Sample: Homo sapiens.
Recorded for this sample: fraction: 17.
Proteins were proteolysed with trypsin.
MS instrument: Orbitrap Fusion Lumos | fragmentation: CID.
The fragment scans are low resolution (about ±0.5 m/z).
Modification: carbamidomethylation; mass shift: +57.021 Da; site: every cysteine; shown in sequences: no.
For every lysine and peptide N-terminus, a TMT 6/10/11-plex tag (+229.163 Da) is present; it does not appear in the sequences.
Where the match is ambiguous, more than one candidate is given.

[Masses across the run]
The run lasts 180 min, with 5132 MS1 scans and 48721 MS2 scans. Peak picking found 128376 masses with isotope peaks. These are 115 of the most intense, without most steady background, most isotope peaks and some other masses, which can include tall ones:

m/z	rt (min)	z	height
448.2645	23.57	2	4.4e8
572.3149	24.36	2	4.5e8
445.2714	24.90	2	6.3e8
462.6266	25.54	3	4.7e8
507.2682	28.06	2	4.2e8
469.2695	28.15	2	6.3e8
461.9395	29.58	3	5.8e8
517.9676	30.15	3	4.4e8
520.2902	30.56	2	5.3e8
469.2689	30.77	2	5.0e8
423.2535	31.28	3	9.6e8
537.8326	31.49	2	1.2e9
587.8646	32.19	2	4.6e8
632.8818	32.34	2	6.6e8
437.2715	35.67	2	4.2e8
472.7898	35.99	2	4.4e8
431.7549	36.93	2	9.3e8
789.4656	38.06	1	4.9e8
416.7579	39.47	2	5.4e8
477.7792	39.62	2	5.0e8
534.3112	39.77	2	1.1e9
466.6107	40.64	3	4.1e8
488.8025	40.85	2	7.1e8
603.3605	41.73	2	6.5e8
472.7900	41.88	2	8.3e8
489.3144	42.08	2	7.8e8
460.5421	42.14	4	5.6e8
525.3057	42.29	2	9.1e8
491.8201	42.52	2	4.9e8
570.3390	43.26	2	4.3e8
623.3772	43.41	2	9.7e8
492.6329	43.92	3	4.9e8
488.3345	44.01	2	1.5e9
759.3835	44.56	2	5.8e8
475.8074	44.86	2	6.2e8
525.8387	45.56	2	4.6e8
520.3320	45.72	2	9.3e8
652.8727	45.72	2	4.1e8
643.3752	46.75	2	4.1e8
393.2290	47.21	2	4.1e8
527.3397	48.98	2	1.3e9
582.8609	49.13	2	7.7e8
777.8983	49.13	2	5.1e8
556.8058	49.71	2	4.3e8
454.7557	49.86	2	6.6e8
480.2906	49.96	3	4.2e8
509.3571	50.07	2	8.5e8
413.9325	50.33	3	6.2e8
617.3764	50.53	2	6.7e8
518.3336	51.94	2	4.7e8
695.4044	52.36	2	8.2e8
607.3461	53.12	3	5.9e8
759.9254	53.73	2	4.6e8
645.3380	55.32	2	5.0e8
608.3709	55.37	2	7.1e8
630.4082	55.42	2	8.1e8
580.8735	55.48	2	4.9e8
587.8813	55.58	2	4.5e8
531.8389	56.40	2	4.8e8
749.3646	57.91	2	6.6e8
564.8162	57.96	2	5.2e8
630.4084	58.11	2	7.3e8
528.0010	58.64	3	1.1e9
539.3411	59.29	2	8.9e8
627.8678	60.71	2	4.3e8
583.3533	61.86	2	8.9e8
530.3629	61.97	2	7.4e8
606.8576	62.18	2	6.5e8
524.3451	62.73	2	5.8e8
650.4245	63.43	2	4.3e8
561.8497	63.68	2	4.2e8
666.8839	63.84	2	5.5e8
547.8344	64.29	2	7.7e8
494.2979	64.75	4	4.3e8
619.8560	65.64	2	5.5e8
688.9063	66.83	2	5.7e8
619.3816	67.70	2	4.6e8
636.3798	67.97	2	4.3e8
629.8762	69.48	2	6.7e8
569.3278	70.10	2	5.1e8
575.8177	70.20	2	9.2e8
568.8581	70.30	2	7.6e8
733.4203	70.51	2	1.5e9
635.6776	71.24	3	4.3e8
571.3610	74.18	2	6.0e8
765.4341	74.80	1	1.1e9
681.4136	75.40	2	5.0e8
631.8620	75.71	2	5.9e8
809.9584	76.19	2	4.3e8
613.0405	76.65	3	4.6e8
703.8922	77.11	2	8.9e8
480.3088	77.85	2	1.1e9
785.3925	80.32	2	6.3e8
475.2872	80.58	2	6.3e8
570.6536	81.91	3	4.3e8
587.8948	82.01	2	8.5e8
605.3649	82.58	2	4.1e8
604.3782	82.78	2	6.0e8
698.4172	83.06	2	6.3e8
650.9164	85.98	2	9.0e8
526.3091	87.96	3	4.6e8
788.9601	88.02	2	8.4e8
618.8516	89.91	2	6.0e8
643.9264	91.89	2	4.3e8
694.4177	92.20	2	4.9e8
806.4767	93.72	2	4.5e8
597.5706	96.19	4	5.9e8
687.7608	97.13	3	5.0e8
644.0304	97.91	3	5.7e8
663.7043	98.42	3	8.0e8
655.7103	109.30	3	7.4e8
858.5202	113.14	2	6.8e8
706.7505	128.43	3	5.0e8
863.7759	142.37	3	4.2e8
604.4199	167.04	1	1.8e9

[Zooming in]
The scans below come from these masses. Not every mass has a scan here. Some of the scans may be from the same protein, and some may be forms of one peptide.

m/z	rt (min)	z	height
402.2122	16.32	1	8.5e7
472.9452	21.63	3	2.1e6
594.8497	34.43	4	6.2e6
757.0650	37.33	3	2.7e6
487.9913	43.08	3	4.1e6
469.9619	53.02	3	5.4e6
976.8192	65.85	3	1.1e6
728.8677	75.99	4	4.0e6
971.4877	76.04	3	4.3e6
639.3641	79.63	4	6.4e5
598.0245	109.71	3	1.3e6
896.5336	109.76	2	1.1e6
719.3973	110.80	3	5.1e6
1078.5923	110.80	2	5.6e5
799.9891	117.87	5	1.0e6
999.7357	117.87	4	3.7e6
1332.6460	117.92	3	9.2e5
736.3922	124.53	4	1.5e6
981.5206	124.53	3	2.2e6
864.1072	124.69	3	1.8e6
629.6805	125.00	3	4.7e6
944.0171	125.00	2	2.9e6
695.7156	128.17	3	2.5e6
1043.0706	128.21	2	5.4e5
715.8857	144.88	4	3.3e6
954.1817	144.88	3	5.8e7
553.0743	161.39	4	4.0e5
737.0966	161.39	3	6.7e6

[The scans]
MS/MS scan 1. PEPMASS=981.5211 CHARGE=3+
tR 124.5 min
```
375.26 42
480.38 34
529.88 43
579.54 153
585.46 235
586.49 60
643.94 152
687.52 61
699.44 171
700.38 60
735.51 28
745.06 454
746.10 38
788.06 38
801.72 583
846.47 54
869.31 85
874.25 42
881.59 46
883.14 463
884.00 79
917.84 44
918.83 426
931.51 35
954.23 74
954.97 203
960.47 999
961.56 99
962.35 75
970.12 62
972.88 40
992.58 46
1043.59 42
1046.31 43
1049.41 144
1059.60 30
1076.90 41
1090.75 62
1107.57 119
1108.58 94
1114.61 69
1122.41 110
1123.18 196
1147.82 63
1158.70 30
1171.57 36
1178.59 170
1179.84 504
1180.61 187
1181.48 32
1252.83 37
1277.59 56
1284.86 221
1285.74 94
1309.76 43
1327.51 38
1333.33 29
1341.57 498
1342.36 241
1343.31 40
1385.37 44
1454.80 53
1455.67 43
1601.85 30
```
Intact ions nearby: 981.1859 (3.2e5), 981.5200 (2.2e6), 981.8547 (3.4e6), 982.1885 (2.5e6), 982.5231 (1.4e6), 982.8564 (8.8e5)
Candidates:
1. KGWEVVESDLYAM[Oxidation]NFNPIISR (confident)
Peak assignments:
375.26,y3 +ISR
585.46,y5 +PI
699.44,y6 +N
846.47,y7 +F
960.47,y8 +N
1107.57,y9 +M[Oxidation]
1341.57,y11 +YA
1454.80,y12 +L
480.38,b4++
529.88,b5++ +V
579.54,b6++ +V
643.94,b7++ +E
687.52,b8++ +S
745.06,b9++ +D
1601.85,b10 +L
801.72,b10++
883.14,b11++ +Y
918.83,b12++ +A
1049.41,b14++ +M[Oxidation]N
1122.41,b15++ +F
1179.84,b16++ +N
1284.86,b18++ +PI
1178.59,y10 or y20++
586.49,y5 isotope
700.38,y6 isotope
961.56,y8 isotope
1108.58,y9 isotope
1455.67,y12 isotope

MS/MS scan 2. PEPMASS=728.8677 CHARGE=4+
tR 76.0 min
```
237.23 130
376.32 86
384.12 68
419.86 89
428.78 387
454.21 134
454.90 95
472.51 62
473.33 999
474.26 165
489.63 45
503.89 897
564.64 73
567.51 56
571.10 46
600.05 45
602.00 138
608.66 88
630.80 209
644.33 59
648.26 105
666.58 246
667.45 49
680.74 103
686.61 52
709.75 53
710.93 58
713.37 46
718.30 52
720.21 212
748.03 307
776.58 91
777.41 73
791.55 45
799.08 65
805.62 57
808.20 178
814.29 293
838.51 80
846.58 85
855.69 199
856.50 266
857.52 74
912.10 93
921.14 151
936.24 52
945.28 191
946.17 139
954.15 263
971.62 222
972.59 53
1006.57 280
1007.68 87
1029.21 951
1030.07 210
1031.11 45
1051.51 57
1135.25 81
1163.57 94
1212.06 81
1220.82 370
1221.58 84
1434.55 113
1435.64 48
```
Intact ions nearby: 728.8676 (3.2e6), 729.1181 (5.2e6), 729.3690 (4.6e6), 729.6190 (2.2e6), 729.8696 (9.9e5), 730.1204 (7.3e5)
Candidates:
1. HISPDQVPVEYGGTMTDPDGNPK (confident)
Peak assignments:
376.32,y1 +K
473.33,y2 +P
237.23,y2++
644.33,y4 +GN
856.50,y6 +PD
428.78,y6++
709.75,y12++
791.55,y13++ +Y
954.15,y16++ +PVE
567.51,b3 +HIS
454.21,b6++ +PDQ
1006.57,b7 +V
503.89,b7++
602.00,b9++ +PV
666.58,b10++ +E
748.03,b11++ +Y
776.58,b12++ +G
855.69,b14++ +GT
921.14,b15++ +M
1029.21,b17++ +TD
1135.25,b19++ +PD
1163.57,b20++ +G
1220.82,b21++ +N
838.51,y6-H2O
846.58,b14-H2O++
912.10,b15-H2O++
971.62,y7 or b16++
1212.06,b21-NH3++ or b21-H2O++
474.26,y2 isotope
857.52,y6 isotope
1007.68,b7 isotope

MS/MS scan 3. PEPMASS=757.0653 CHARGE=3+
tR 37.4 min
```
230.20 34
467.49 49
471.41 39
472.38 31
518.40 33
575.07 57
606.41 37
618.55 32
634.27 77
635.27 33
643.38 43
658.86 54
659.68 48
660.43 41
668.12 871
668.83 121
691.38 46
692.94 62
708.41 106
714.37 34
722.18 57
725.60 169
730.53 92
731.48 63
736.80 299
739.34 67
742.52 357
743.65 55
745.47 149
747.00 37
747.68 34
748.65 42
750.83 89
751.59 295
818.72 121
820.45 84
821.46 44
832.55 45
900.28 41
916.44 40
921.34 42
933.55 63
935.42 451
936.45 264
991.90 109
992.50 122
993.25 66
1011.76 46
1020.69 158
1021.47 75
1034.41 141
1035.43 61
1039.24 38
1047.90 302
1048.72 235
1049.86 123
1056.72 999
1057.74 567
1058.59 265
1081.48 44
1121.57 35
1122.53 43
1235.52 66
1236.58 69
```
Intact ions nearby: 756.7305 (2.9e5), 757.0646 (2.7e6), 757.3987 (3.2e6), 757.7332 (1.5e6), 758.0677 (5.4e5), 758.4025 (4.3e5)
Candidates:
1. GPSYGEDVSNTTTAQKR (confident)
Peak assignments:
832.55,y5
933.55,y6 +T
668.12,y10++
725.60,y11++ +D
818.72,y13++ +GE
992.50,y16++ +PSY
634.27,b4
691.38,b5 +G
820.45,b6 +E
935.42,b7 +D
1034.41,b8 +V
1121.57,b9 +S
1235.52,b10 +N
668.83,b11++ +T
1047.90,b16++
643.38,y3-NH3
714.37,y4-NH3
916.44,y6-NH3
658.86,y10-H2O++
635.27,b4 isotope
821.46,b6 isotope
936.45,b7 isotope
1035.43,b8 isotope

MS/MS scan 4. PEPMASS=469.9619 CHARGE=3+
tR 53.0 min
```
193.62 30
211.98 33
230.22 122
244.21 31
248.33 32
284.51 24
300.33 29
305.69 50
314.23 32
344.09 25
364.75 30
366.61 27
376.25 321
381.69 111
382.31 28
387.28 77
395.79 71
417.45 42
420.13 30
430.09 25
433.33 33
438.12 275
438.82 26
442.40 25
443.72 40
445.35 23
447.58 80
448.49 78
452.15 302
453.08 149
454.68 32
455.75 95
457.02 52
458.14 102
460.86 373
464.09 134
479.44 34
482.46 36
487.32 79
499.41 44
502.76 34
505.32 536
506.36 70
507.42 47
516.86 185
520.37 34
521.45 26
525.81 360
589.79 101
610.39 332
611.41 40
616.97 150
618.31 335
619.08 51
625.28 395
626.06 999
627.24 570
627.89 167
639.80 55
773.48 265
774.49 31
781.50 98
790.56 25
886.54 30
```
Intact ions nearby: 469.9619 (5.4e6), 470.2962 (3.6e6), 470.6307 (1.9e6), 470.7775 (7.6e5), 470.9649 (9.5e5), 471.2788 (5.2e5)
Candidates:
1. RLQYLEK (confident)
Peak assignments:
376.25,y1 +K
505.32,y2 +E
618.31,y3 +L
781.50,y4 +Y
455.75,y5++ +Q
499.41,b2 +RL
790.56,b4 +QY
395.79,b4++
452.15,b5++ +L
516.86,b6++ +E
487.32,y2-H2O
610.39,b3-NH3
773.48,b4-NH3
464.09,precursor-H2O+++
506.36,y2 isotope
611.41,b3-NH3 isotope
774.49,b4-NH3 isotope

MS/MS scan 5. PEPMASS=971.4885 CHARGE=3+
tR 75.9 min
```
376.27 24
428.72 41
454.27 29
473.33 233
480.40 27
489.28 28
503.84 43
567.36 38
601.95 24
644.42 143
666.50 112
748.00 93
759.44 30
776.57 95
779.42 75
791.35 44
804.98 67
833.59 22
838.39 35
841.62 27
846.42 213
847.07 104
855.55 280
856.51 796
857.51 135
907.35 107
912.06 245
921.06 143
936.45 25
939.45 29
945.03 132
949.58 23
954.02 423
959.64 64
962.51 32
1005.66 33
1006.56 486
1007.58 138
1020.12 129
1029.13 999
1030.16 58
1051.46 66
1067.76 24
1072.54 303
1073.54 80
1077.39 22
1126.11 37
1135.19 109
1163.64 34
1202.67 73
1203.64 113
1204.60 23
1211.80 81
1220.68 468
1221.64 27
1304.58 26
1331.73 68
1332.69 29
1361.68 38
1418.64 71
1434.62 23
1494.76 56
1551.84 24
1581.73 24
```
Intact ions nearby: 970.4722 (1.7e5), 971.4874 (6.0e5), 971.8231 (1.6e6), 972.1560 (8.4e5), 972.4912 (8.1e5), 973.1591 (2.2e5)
The same neutral mass as scan 2, at another charge and at about the same time. Recurring here: scan 2's b21++, y1, y2, y4, y6, y6++, y13++ and y16++.
Candidates:
1. HISPDQVPVEYGGTMTDPDGNPK (confident)
Peak assignments:
376.27,y1 +K
473.33,y2 +P
644.42,y4 +GN
759.44,y5 +D
856.51,y6 +P
428.72,y6++
1072.54,y8 +TD
1203.64,y9 +M
1304.58,y10 +T
1361.68,y11 +G
1418.64,y12 +G
1581.73,y13 +Y
791.35,y13++
954.02,y16++ +PVE
1067.76,y18++ +QV
480.40,b2 +HI
567.36,b3 +S
779.42,b5 +PD
907.35,b6 +Q
454.27,b6++
1006.56,b7 +V
503.84,b7++
1202.67,b9 +PV
601.95,b9++
1331.73,b10 +E
666.50,b10++
1494.76,b11 +Y
748.00,b11++
1551.84,b12 +G
776.57,b12++
804.98,b13++ +G
855.55,b14++ +T
921.06,b15++ +M
1029.13,b17++ +TD
1135.19,b19++ +PD
1163.64,b20++ +G
1220.68,b21++ +N
838.39,y6-H2O
945.03,y16-H2O++
846.42,b14-H2O++
912.06,b15-H2O++
962.51,b16-H2O++
1020.12,b17-H2O++
1126.11,b19-H2O++
1211.80,b21-H2O++
857.51,y6 isotope
1007.58,b7 isotope
1073.54,y8 isotope
1204.60,y9 isotope
1332.69,b10 isotope

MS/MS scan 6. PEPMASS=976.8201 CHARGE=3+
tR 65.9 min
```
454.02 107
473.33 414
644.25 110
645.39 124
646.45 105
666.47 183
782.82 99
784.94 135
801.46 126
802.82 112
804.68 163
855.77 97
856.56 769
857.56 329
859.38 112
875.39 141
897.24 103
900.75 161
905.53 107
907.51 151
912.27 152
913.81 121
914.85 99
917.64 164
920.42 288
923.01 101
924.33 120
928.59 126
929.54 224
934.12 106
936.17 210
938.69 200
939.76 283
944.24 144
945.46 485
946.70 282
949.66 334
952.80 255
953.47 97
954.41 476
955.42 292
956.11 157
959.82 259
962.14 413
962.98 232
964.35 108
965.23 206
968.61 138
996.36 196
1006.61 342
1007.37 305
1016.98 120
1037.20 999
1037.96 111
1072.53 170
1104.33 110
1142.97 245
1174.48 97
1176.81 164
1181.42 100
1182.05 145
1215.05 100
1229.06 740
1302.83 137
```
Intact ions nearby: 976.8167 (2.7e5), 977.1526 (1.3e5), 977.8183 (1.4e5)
Compared with scan 5, this peptide measures about 15.99 Da heavier. Recurring here: that scan's b6, b7, b10++, b14++, y2, y4, y6 and y8. Shifted by that mass, divided by the ion's charge: that scan's b17++ to 1037.20, b21++ to 1229.06, y16++ to 962.14.
Candidates:
1. HISPDQVPVEYGGTM[Oxidation]TDPDGNPK (confident)
Peak assignments:
473.33,y2 +PK
644.25,y4 +GN
856.56,y6 +PD
1072.53,y8 +TD
913.81,y15++
962.14,y16++ +P
1182.05,y20++
907.51,b6
1006.61,b7 +V
666.47,b10++ +PVE
855.77,b14++
1037.20,b17++ +M[Oxidation]TD
1229.06,b21++
857.56,y6 isotope

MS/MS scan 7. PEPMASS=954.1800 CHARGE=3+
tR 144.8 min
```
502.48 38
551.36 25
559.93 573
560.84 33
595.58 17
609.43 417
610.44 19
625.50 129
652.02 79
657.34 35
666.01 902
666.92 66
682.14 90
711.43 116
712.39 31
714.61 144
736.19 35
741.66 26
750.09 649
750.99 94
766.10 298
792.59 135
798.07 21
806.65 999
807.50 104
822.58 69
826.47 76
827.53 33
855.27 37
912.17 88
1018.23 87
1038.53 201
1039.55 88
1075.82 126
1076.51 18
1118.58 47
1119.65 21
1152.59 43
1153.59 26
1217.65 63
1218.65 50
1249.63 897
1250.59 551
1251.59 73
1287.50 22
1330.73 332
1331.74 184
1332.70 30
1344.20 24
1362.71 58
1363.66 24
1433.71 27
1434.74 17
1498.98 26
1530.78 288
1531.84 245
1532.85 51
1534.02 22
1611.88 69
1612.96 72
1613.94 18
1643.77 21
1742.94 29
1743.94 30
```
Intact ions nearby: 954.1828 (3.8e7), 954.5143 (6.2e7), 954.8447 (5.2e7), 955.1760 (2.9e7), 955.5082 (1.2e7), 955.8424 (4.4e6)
Candidates:
1. FRENVQDVLPALPNPDDYFLLR (confident)
Peak assignments:
711.43,y5
826.47,y6 +D
1038.53,y8 +PD
1152.59,y9 +N
1249.63,y10 +P
625.50,y10++
1362.71,y11 +L
682.14,y11++
1433.71,y12 +A
1530.78,y13 +P
766.10,y13++
1643.77,y14 +L
822.58,y14++
1742.94,y15 +V
502.48,b6++
1118.58,b7 +D
559.93,b7++
1217.65,b8 +V
609.43,b8++
1330.73,b9 +L
666.01,b9++
714.61,b10++ +P
750.09,b11++ +A
1611.88,b12 +L
806.65,b12++
855.27,b13++ +P
912.17,b14++ +N
1018.23,b16++ +PD
1075.82,b17++ +D
1344.20,b21++
712.39,y5 isotope
827.53,y6 isotope
1039.55,y8 isotope
1119.65,b7 isotope
1153.59,y9 isotope
1218.65,b8 isotope
1250.59,y10 isotope
1331.74,b9 isotope
1363.66,y11 isotope
1434.74,y12 isotope
1531.84,y13 isotope
1612.96,b12 isotope
1743.94,y15 isotope

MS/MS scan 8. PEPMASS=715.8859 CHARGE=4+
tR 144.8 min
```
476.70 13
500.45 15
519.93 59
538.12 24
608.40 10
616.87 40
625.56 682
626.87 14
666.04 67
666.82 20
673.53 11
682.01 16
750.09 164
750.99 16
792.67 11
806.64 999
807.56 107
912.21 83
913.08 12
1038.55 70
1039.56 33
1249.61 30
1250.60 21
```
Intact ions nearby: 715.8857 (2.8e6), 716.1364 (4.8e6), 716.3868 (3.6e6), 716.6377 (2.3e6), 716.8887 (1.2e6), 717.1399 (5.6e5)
Same neutral mass as scan 7, at another charge and at about the same time. The peaks in common include that scan's b9++, b11++, b12++, b14++, y8, y10 and y10++.
Candidates:
1. FRENVQDVLPALPNPDDYFLLR (tentative)
Peak assignments:
1038.55,y8
519.93,y8++
1249.61,y10 +PN
625.56,y10++
666.04,b9++
750.09,b11++ +PA
806.64,b12++ +L
912.21,b14++ +PN
1039.56,y8 isotope
1250.60,y10 isotope

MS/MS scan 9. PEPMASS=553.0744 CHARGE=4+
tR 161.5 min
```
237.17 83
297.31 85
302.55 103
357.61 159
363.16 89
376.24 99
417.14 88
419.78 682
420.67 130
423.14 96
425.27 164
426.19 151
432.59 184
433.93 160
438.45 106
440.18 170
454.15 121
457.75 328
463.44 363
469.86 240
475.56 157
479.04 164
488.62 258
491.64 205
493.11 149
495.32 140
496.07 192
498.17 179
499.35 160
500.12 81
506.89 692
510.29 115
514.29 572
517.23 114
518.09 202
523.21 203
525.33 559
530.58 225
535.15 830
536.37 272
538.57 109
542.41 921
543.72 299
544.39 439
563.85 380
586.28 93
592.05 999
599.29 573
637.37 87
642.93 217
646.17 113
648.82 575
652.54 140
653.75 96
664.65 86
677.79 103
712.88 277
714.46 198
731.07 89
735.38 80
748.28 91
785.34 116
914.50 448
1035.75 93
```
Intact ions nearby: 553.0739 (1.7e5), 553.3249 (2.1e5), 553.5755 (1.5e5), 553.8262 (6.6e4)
Candidates:
1. LEEIAELVASSLPSPLRR (confident)
Peak assignments:
419.78,y7++
463.44,y8++ +S
506.89,y9++ +S
542.41,y10++ +A
592.05,y11++ +V
648.82,y12++ +L
712.88,y13++ +E
714.46,b4
785.34,b5 +A
914.50,b6 +E
599.29,b9++ +LVA
642.93,b10++ +S

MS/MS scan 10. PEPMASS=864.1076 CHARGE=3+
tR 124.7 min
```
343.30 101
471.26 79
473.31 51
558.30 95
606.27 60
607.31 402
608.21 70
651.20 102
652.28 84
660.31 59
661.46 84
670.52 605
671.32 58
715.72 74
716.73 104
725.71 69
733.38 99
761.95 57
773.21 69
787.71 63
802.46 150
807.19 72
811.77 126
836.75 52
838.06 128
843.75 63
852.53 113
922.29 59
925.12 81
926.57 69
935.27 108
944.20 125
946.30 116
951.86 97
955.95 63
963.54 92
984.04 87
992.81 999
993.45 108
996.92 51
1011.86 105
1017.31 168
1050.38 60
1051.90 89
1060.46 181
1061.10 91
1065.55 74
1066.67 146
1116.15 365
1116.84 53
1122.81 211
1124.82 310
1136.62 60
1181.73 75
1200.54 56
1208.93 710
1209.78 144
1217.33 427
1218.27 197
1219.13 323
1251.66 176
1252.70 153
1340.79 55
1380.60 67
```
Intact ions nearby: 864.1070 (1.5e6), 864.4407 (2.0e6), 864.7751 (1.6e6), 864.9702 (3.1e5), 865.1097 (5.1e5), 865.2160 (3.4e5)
Candidates:
1. IQSMLGNYDEMKDFIGDR (confident)
Peak assignments:
607.31,y5
670.52,y9++
951.86,y14++
1017.31,y15++ +M
1060.46,y16++ +S
1124.82,y17++ +Q
343.30,b1 +I
471.26,b2 +Q
558.30,b3 +S
802.46,b5 +ML
1136.62,b8 +GNY
1251.66,b9 +D
1380.60,b10 +E
935.27,b12++ +MK
992.81,b13++ +D
1122.81,b15++ +FI
1208.93,b17++ +GD
661.46,y9-H2O++ or a4
608.21,y5 isotope
1252.70,b9 isotope

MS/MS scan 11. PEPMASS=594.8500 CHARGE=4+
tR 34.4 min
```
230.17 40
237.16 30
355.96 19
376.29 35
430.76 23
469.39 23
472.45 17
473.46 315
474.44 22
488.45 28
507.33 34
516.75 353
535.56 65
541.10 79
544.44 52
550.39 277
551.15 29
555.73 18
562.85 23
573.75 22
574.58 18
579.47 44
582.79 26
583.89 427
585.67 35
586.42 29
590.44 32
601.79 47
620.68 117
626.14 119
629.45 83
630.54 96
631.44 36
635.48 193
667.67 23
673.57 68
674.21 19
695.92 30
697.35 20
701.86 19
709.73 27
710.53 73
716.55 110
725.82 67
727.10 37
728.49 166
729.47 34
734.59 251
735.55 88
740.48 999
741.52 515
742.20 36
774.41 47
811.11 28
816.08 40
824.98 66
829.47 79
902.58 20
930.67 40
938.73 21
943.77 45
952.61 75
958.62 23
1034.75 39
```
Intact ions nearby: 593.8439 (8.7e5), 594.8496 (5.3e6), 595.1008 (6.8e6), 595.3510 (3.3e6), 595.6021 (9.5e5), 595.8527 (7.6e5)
Candidates:
1. EESKKEETPGTPK (confident)
Peak assignments:
376.29,y1 +K
473.46,y2 +P
728.49,y5 +PGT
829.47,y6 +T
958.62,y7 +E
630.54,y11+++
488.45,b2 +EE
516.75,b7+++
824.98,b8++ +T
550.39,b8+++
952.61,b11++ +PGT
635.48,b11+++
474.44,y2 isotope
729.47,y5 isotope

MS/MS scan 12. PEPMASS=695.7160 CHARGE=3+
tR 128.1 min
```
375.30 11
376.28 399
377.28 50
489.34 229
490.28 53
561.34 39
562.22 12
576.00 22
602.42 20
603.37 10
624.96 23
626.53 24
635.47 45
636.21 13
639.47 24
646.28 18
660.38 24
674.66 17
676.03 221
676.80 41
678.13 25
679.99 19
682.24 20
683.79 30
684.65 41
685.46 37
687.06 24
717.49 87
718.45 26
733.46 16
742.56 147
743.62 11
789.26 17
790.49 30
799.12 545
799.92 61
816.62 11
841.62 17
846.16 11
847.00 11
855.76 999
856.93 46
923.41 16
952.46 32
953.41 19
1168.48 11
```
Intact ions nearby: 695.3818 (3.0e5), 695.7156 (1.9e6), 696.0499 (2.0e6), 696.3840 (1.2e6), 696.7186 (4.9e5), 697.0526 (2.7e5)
Candidates:
1. SPFPMYSETVDLIK (confident)
Peak assignments:
376.28,y1 +K
489.34,y2 +I
717.49,y4 +DL
561.34,b3 +SPF
952.46,b6 +PMY
635.47,b9++ +SET
742.56,b11++ +VD
799.12,b12++ +L
855.76,b13++ +I
676.03,b10-H2O++
377.28,y1 isotope
490.28,y2 isotope
562.22,b3 isotope
718.45,y4 isotope
953.41,b6 isotope

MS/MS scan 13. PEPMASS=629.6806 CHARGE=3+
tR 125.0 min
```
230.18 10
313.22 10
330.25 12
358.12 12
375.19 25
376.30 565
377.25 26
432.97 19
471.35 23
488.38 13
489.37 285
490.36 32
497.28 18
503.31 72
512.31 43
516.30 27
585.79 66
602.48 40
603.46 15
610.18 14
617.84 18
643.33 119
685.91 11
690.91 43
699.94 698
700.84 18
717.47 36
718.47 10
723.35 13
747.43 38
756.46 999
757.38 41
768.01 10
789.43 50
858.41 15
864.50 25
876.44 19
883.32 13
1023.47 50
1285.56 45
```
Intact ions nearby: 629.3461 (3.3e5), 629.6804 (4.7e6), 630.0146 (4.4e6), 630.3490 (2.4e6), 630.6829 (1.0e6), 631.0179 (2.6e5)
Candidates:
1. QGTSGESFFDLLK (confident)
Peak assignments:
376.30,y1 +K
489.37,y2 +L
602.48,y3 +L
717.47,y4 +D
864.50,y5 +F
516.30,b3 +QGT
789.43,b6 +SGE
876.44,b7 +S
1023.47,b8 +F
512.31,b8++
585.79,b9++ +F
1285.56,b10 +D
699.94,b11++ +L
756.46,b12++ +L
471.35,y2-H2O
503.31,b8-H2O++
690.91,b11-H2O++
747.43,b12-H2O++
377.25,y1 isotope
490.36,y2 isotope
718.47,y4 isotope

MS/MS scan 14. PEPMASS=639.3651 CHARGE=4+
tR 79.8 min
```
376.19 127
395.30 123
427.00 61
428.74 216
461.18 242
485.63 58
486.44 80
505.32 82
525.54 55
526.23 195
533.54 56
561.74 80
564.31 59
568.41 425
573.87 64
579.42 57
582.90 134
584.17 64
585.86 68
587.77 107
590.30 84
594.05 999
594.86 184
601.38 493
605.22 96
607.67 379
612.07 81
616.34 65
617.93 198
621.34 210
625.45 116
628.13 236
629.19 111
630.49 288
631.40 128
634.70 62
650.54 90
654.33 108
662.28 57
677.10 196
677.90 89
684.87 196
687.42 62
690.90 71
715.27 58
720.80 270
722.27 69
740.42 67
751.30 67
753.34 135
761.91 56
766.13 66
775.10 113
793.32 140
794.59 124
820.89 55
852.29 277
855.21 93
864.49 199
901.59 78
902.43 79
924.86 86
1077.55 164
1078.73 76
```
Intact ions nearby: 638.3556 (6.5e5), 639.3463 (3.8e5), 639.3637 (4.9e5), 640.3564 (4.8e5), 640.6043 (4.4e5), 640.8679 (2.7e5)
Candidates:
1. KPPGPPPGPPPPQVVQMYGR (confident)
Peak assignments:
395.30,y3 +YGR
526.23,y4 +M
654.33,y5 +Q
753.34,y6 +V
1077.55,y9 +PQV
587.77,y10++ +P
684.87,y12++ +PP
761.91,y14++ +PG
594.05,b8++
690.90,b10++ +PP
901.59,b14++
852.29,y7 or b13++
1078.73,y9 isotope

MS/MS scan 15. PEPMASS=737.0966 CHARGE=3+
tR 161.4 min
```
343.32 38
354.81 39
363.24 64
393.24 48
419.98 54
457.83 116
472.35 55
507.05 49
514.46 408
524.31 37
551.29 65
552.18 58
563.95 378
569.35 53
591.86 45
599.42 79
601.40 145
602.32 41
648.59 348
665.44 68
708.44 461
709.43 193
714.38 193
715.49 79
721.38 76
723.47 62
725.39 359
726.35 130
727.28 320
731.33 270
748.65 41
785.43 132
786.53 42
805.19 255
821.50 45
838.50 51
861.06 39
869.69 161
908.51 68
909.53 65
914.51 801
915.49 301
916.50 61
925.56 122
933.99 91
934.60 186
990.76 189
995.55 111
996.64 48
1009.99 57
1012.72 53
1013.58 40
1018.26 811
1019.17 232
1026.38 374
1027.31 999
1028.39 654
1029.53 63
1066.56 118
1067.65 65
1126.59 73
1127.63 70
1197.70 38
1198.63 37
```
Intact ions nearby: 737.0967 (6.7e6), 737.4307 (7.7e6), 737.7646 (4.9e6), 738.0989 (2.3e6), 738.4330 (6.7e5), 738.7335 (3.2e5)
Same neutral mass as scan 9, at another charge and at about the same time. Recurring here: that scan's b4, b5, b6, b9++, y11++ and y12++.
Candidates:
1. LEEIAELVASSLPSPLRR (confident)
Peak assignments:
725.39,y6
363.24,y6++
838.50,y7 +L
925.56,y8 +S
591.86,y11++ +VAS
648.59,y12++ +L
748.65,y14++ +AE
805.19,y15++ +I
869.69,y16++ +E
933.99,y17++ +E
343.32,b1 +L
472.35,b2 +E
601.40,b3 +E
714.38,b4 +I
785.43,b5 +A
914.51,b6 +E
457.83,b6++
514.46,b7++ +L
1126.59,b8 +V
563.95,b8++
1197.70,b9 +A
599.42,b9++
1018.26,b17++
524.31,y4-NH3
821.50,y7-NH3
908.51,y8-NH3
995.55,y9-NH3
1066.56,y10-NH3
731.33,precursor-H2O+++
602.32,b3 isotope
715.49,b4 isotope
726.35,y6 isotope
786.53,b5 isotope
915.49,b6 isotope
996.64,y9-NH3 isotope
1067.65,y10-NH3 isotope

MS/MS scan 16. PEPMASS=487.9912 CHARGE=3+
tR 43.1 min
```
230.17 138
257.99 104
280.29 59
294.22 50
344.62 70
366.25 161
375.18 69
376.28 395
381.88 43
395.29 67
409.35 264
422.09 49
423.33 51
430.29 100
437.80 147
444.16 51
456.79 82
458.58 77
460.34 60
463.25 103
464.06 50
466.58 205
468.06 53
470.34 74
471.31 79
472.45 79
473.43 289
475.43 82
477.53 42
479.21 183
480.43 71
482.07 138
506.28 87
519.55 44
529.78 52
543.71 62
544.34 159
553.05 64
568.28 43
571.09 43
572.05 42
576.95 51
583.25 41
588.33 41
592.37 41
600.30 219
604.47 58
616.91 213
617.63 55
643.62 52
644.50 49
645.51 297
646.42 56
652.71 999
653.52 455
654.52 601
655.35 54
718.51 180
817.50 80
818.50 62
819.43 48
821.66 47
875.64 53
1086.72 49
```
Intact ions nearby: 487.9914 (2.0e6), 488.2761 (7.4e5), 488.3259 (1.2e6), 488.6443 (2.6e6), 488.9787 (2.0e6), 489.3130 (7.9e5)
Candidates:
1. TKEGIVK (tentative)
2. KTEGLVK (doubtful)
Different peptides fit this precursor.
Peak assignments for the leading candidate:
376.28,y1 +K
475.43,y2 +V
588.33,y3 +I
645.51,y4 +G
817.50,b3 +TKE
409.35,b3++
437.80,b4++ +G
1086.72,b6 +IV
544.34,b6++
482.07,precursor-H2O+++
646.42,y4 isotope

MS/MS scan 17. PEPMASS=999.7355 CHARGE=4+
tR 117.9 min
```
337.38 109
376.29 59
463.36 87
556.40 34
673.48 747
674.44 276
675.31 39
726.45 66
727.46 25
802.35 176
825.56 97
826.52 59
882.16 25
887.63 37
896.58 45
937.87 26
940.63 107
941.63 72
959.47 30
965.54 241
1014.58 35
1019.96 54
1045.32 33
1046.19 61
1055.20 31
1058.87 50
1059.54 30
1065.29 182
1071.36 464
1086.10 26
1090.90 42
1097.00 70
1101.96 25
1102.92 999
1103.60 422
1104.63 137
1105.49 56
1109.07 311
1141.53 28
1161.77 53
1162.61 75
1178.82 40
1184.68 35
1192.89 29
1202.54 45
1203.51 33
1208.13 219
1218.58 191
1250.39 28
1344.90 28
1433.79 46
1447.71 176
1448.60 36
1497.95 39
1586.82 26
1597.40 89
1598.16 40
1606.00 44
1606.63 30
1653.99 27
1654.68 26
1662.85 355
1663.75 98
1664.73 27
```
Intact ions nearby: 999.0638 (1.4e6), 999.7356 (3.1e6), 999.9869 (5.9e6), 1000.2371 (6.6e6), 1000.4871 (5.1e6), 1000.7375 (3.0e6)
Candidates:
1. GGLVGLVDYPDDDEDDDEDEDKEDTLPLSK (confident)
Peak assignments:
376.29,y1 +K
463.36,y2 +S
673.48,y4 +PL
337.38,y4++
887.63,y6 +TL
802.35,y10++
1161.77,y16++
965.54,y21+++
1218.58,y28+++
556.40,b4
726.45,b6 +GL
825.56,b7 +V
940.63,b8 +D
1103.60,b9 +Y
674.44,y4 isotope
727.46,b6 isotope
826.52,b7 isotope
941.63,b8 isotope
1104.63,b9 isotope

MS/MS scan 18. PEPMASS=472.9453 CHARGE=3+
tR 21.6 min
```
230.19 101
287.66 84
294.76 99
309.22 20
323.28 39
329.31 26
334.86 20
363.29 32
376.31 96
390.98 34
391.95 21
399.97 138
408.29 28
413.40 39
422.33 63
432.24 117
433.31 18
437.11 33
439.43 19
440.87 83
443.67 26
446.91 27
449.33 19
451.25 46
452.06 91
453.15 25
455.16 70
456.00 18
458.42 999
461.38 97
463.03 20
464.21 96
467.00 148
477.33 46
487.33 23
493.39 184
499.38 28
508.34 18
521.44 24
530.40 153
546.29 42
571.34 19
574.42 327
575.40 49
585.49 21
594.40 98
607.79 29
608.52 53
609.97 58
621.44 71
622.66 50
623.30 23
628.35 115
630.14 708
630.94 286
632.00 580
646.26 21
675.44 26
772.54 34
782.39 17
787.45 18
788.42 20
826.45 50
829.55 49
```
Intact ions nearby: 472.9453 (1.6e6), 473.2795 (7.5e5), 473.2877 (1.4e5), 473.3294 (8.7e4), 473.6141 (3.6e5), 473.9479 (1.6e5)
Candidates:
1. SDRGPTPTK (confident)
Peak assignments:
376.31,y1 +K
477.33,y2 +T
574.42,y3 +P
287.66,y3++
675.44,y4 +T
772.54,y5 +P
829.55,y6 +G
493.39,y7++ +R
432.24,b2 +SD
294.76,b3++ +R
422.33,b6++ +GPT
521.44,b8++ +PT
467.00,precursor-H2O+++
433.31,b2 isotope
575.40,y3 isotope

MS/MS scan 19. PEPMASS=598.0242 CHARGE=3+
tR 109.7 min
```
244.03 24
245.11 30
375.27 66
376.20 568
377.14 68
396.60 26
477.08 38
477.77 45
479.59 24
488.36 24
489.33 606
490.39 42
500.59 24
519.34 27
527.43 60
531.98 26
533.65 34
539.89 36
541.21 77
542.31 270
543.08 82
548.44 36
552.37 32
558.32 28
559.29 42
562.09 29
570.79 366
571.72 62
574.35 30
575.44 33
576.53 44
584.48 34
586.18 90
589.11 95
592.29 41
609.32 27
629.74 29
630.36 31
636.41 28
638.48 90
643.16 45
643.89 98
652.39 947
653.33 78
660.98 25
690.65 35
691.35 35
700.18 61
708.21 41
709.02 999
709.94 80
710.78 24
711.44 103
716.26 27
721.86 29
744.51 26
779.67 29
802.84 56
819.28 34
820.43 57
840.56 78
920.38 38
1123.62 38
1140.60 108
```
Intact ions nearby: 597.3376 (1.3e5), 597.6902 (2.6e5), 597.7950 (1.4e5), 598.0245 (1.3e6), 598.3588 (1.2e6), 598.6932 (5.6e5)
Candidates:
1. LALALENEGYIK (confident)
Peak assignments:
376.20,y1 +K
489.33,y2 +I
652.39,y3 +Y
541.21,y7++
527.43,b3 +LAL
711.44,b5 +AL
840.56,b6 +E
477.77,b7++ +N
542.31,b8++ +E
1140.60,b9 +G
570.79,b9++
709.02,b11++ +YI
820.43,y5-H2O
1123.62,b9-NH3
589.11,y8-H2O++ or y8-NH3++
377.14,y1 isotope
490.39,y2 isotope
653.33,y3 isotope

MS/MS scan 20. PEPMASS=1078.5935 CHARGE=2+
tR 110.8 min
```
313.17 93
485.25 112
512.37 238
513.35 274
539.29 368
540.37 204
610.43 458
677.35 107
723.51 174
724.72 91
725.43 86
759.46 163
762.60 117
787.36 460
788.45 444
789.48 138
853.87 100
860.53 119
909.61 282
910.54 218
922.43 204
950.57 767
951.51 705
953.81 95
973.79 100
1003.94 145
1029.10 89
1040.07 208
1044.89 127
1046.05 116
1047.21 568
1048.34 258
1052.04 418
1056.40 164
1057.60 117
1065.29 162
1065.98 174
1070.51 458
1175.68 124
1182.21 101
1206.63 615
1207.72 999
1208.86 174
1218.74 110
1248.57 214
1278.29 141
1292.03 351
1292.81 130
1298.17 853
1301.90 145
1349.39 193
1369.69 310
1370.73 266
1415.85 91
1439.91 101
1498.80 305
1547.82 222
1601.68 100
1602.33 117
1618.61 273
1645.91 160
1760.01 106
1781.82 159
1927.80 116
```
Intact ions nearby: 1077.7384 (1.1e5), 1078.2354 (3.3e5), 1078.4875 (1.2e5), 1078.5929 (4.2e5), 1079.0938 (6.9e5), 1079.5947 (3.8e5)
Candidates:
1. PANFQYPAESVLAYK (confident)
Peak assignments:
539.29,y2 +YK
610.43,y3 +A
723.51,y4 +L
909.61,y6 +SV
1206.63,y9 +PAE
1369.69,y10 +Y
512.37,b3 +PAN
787.36,b5 +FQ
950.57,b6 +Y
1047.21,b7 +P
759.46,a5
922.43,a6
1070.51,precursor-NH3++
1048.34,b7 isotope
1370.73,y10 isotope

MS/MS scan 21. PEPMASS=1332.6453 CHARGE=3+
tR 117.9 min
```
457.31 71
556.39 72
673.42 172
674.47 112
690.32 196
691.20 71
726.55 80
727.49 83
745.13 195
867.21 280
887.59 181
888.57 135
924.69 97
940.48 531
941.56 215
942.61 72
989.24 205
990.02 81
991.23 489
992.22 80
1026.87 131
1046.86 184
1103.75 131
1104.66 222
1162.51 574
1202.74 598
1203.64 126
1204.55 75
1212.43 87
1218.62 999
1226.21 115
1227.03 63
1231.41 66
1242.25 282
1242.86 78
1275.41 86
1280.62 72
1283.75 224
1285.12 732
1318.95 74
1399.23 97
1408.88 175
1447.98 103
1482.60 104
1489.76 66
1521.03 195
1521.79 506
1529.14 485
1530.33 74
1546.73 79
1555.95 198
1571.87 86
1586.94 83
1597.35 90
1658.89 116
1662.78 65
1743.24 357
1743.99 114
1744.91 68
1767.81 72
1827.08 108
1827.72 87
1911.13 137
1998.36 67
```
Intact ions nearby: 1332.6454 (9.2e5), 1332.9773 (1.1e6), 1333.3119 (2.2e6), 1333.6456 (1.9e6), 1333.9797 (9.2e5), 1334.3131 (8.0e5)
The same neutral mass as scan 17, at another charge and at about the same time. Shared peaks include scan 17's b4, b6, b8, b9, y4, y6 and y28+++.
Candidates:
1. GGLVGLVDYPDDDEDDDEDEDKEDTLPLSK (confident)
Peak assignments:
673.42,y4
887.59,y6 +TL
745.13,y9++ +KED
867.21,y11++ +ED
924.69,y12++ +D
989.24,y13++ +E
1046.86,y14++ +D
1226.21,y17++ +EDD
1283.75,y18++ +D
1529.14,y22++
1827.08,y28++
1218.62,y28+++
457.31,b3 +GGL
556.39,b4 +V
726.55,b6 +GL
940.48,b8 +VD
1103.75,b9 +Y
1767.81,b28++
1231.41,y29-H2O+++
941.56,b8 isotope

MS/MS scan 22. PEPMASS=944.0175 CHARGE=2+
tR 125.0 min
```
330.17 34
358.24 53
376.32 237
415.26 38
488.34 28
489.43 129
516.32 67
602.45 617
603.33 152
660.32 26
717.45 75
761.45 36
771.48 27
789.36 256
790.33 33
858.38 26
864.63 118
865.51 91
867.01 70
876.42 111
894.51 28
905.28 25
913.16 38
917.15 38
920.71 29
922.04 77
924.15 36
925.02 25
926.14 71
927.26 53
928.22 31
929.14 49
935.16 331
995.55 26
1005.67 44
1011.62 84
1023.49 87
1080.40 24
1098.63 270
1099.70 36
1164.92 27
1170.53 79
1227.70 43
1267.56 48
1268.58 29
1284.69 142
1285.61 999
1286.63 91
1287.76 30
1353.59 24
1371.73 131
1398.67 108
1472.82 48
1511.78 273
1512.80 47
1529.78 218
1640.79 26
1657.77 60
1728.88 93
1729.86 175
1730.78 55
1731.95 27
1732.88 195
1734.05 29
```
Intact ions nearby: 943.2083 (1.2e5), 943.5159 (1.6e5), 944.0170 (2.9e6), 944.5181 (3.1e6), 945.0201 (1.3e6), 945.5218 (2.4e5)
The same neutral mass as scan 13, in a different charge state and at about the same time. The peaks in common include that scan's b7, b8, b10, y1, y2, y3, y4 and y5.
Candidates:
1. QGTSGESFFDLLK (confident)
Peak assignments:
376.32,y1 +K
489.43,y2 +L
602.45,y3 +L
717.45,y4 +D
864.63,y5 +F
1011.62,y6 +F
1098.63,y7 +S
1227.70,y8 +E
1284.69,y9 +G
1371.73,y10 +S
1472.82,y11 +T
1529.78,y12 +G
415.26,b2 +QG
516.32,b3 +T
603.33,b4 +S
660.32,b5 +G
789.36,b6 +E
876.42,b7 +S
1023.49,b8 +F
1170.53,b9 +F
1285.61,b10 +D
1398.67,b11 +L
1511.78,b12 +L
771.48,b6-H2O
858.38,b7-H2O
1267.56,b10-H2O
330.17,a1
488.34,a3
761.45,a6
995.55,a8
935.16,precursor-H2O++
790.33,b6 isotope
1099.70,y7 isotope
1286.63,b10 isotope

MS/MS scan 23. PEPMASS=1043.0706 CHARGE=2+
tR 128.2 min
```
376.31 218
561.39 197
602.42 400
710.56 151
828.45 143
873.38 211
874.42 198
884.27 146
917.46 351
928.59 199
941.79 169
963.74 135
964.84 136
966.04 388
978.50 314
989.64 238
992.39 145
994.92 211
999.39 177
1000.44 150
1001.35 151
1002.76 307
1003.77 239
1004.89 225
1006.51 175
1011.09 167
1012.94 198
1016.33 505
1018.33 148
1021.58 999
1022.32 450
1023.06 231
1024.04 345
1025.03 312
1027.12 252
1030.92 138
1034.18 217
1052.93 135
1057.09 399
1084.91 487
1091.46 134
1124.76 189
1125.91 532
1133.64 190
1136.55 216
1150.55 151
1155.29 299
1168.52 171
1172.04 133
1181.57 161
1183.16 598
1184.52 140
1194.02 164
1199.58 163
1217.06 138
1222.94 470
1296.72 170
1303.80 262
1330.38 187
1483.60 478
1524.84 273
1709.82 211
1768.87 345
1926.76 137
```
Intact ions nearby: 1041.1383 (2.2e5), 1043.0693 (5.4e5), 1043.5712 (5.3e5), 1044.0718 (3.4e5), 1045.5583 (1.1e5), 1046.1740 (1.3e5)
Candidates:
1. SPFPMYSETVDLIK (confident)
Peak assignments:
376.31,y1 +K
602.42,y3 +LI
917.46,y6 +TVD
1133.64,y8 +SE
1296.72,y9 +Y
1524.84,y11 +PM
1768.87,y13 +PF
561.39,b3 +SPF
1168.52,b8
1483.60,b11 +TVD
1709.82,b13 +LI
1150.55,b8-H2O
1034.18,precursor-H2O++

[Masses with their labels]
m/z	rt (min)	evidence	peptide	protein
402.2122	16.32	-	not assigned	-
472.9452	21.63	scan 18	SDRGPTPTK	SIPA1L1
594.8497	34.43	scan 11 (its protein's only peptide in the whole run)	EESKKEETPGTPK	SEC62 (rests on one peptide)
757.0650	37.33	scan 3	GPSYGEDVSNTTTAQKR	PML
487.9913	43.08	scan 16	TKEGIVK (uncertain)	-
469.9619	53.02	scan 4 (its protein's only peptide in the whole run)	RLQYLEK	SLFN5 (rests on one peptide)
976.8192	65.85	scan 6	HISPDQVPVEYGGTM[Oxidation]TDPDGNPK	SEC14L2
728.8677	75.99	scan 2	HISPDQVPVEYGGTMTDPDGNPK	SEC14L2
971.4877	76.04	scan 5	HISPDQVPVEYGGTMTDPDGNPK	SEC14L2
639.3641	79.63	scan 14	KPPGPPPGPPPPQVVQMYGR	WBP11
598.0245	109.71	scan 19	LALALENEGYIK	PPP4R3A (or a close relative)
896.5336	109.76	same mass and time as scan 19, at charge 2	LALALENEGYIK	PPP4R3A (or a close relative)
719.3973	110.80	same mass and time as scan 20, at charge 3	PANFQYPAESVLAYK	NQO1
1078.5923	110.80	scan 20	PANFQYPAESVLAYK	NQO1
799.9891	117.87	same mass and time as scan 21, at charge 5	GGLVGLVDYPDDDEDDDEDEDKEDTLPLSK	PPP4R3A
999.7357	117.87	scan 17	GGLVGLVDYPDDDEDDDEDEDKEDTLPLSK	PPP4R3A
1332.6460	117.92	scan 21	GGLVGLVDYPDDDEDDDEDEDKEDTLPLSK	PPP4R3A
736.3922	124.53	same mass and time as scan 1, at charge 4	KGWEVVESDLYAM[Oxidation]NFNPIISR	NQO1
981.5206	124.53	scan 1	KGWEVVESDLYAM[Oxidation]NFNPIISR	NQO1
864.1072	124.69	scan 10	IQSMLGNYDEMKDFIGDR	AFF4
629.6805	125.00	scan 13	QGTSGESFFDLLK	SIPA1L1
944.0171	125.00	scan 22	QGTSGESFFDLLK	SIPA1L1
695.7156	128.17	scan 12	SPFPMYSETVDLIK	AFF4
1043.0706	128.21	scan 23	SPFPMYSETVDLIK	AFF4
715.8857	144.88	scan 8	FRENVQDVLPALPNPDDYFLLR (uncertain)	SEC14L2 (or a close relative), if the peptide is right
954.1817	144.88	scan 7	FRENVQDVLPALPNPDDYFLLR	SEC14L2 (or a close relative)
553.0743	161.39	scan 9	LEEIAELVASSLPSPLRR	PPP4R3A
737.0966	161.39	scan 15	LEEIAELVASSLPSPLRR	PPP4R3A

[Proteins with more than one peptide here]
- Scans 1 and 20: 2 peptides of NAD(P)H dehydrogenase [quinone] 1 (NQO1, P15559). These scans cover residues 33-53 and 63-77 of its 274 residues.
- Scans 2, 5, 6 and 7: 2 peptides of SEC14-like protein 2 (SEC14L2, O76054). These scans cover residues 19-40 and 231-253 of its 403 residues. 1 of the peptides could also come from a close relative. Scan 8 may belong here too.
- Scans 9, 15, 17, 19 and 21: 3 peptides of Serine/threonine-protein phosphatase 4 regulatory subunit 3A (PPP4R3A, Q6IN85). These scans cover residues 140-157, 160-171 and 798-827 of its 833 residues. 1 of the peptides could also come from a close relative.
- Scans 10, 12 and 23: 2 peptides of AF4/FMR2 family member 4 (AFF4, Q9UHB7). These scans cover residues 52-69 and 965-978 of its 1163 residues.
- Scans 13, 18 and 22: 2 peptides of Signal-induced proliferation-associated 1-like protein 1 (SIPA1L1, O43166). These scans cover residues 215-227 and 234-242 of its 1804 residues.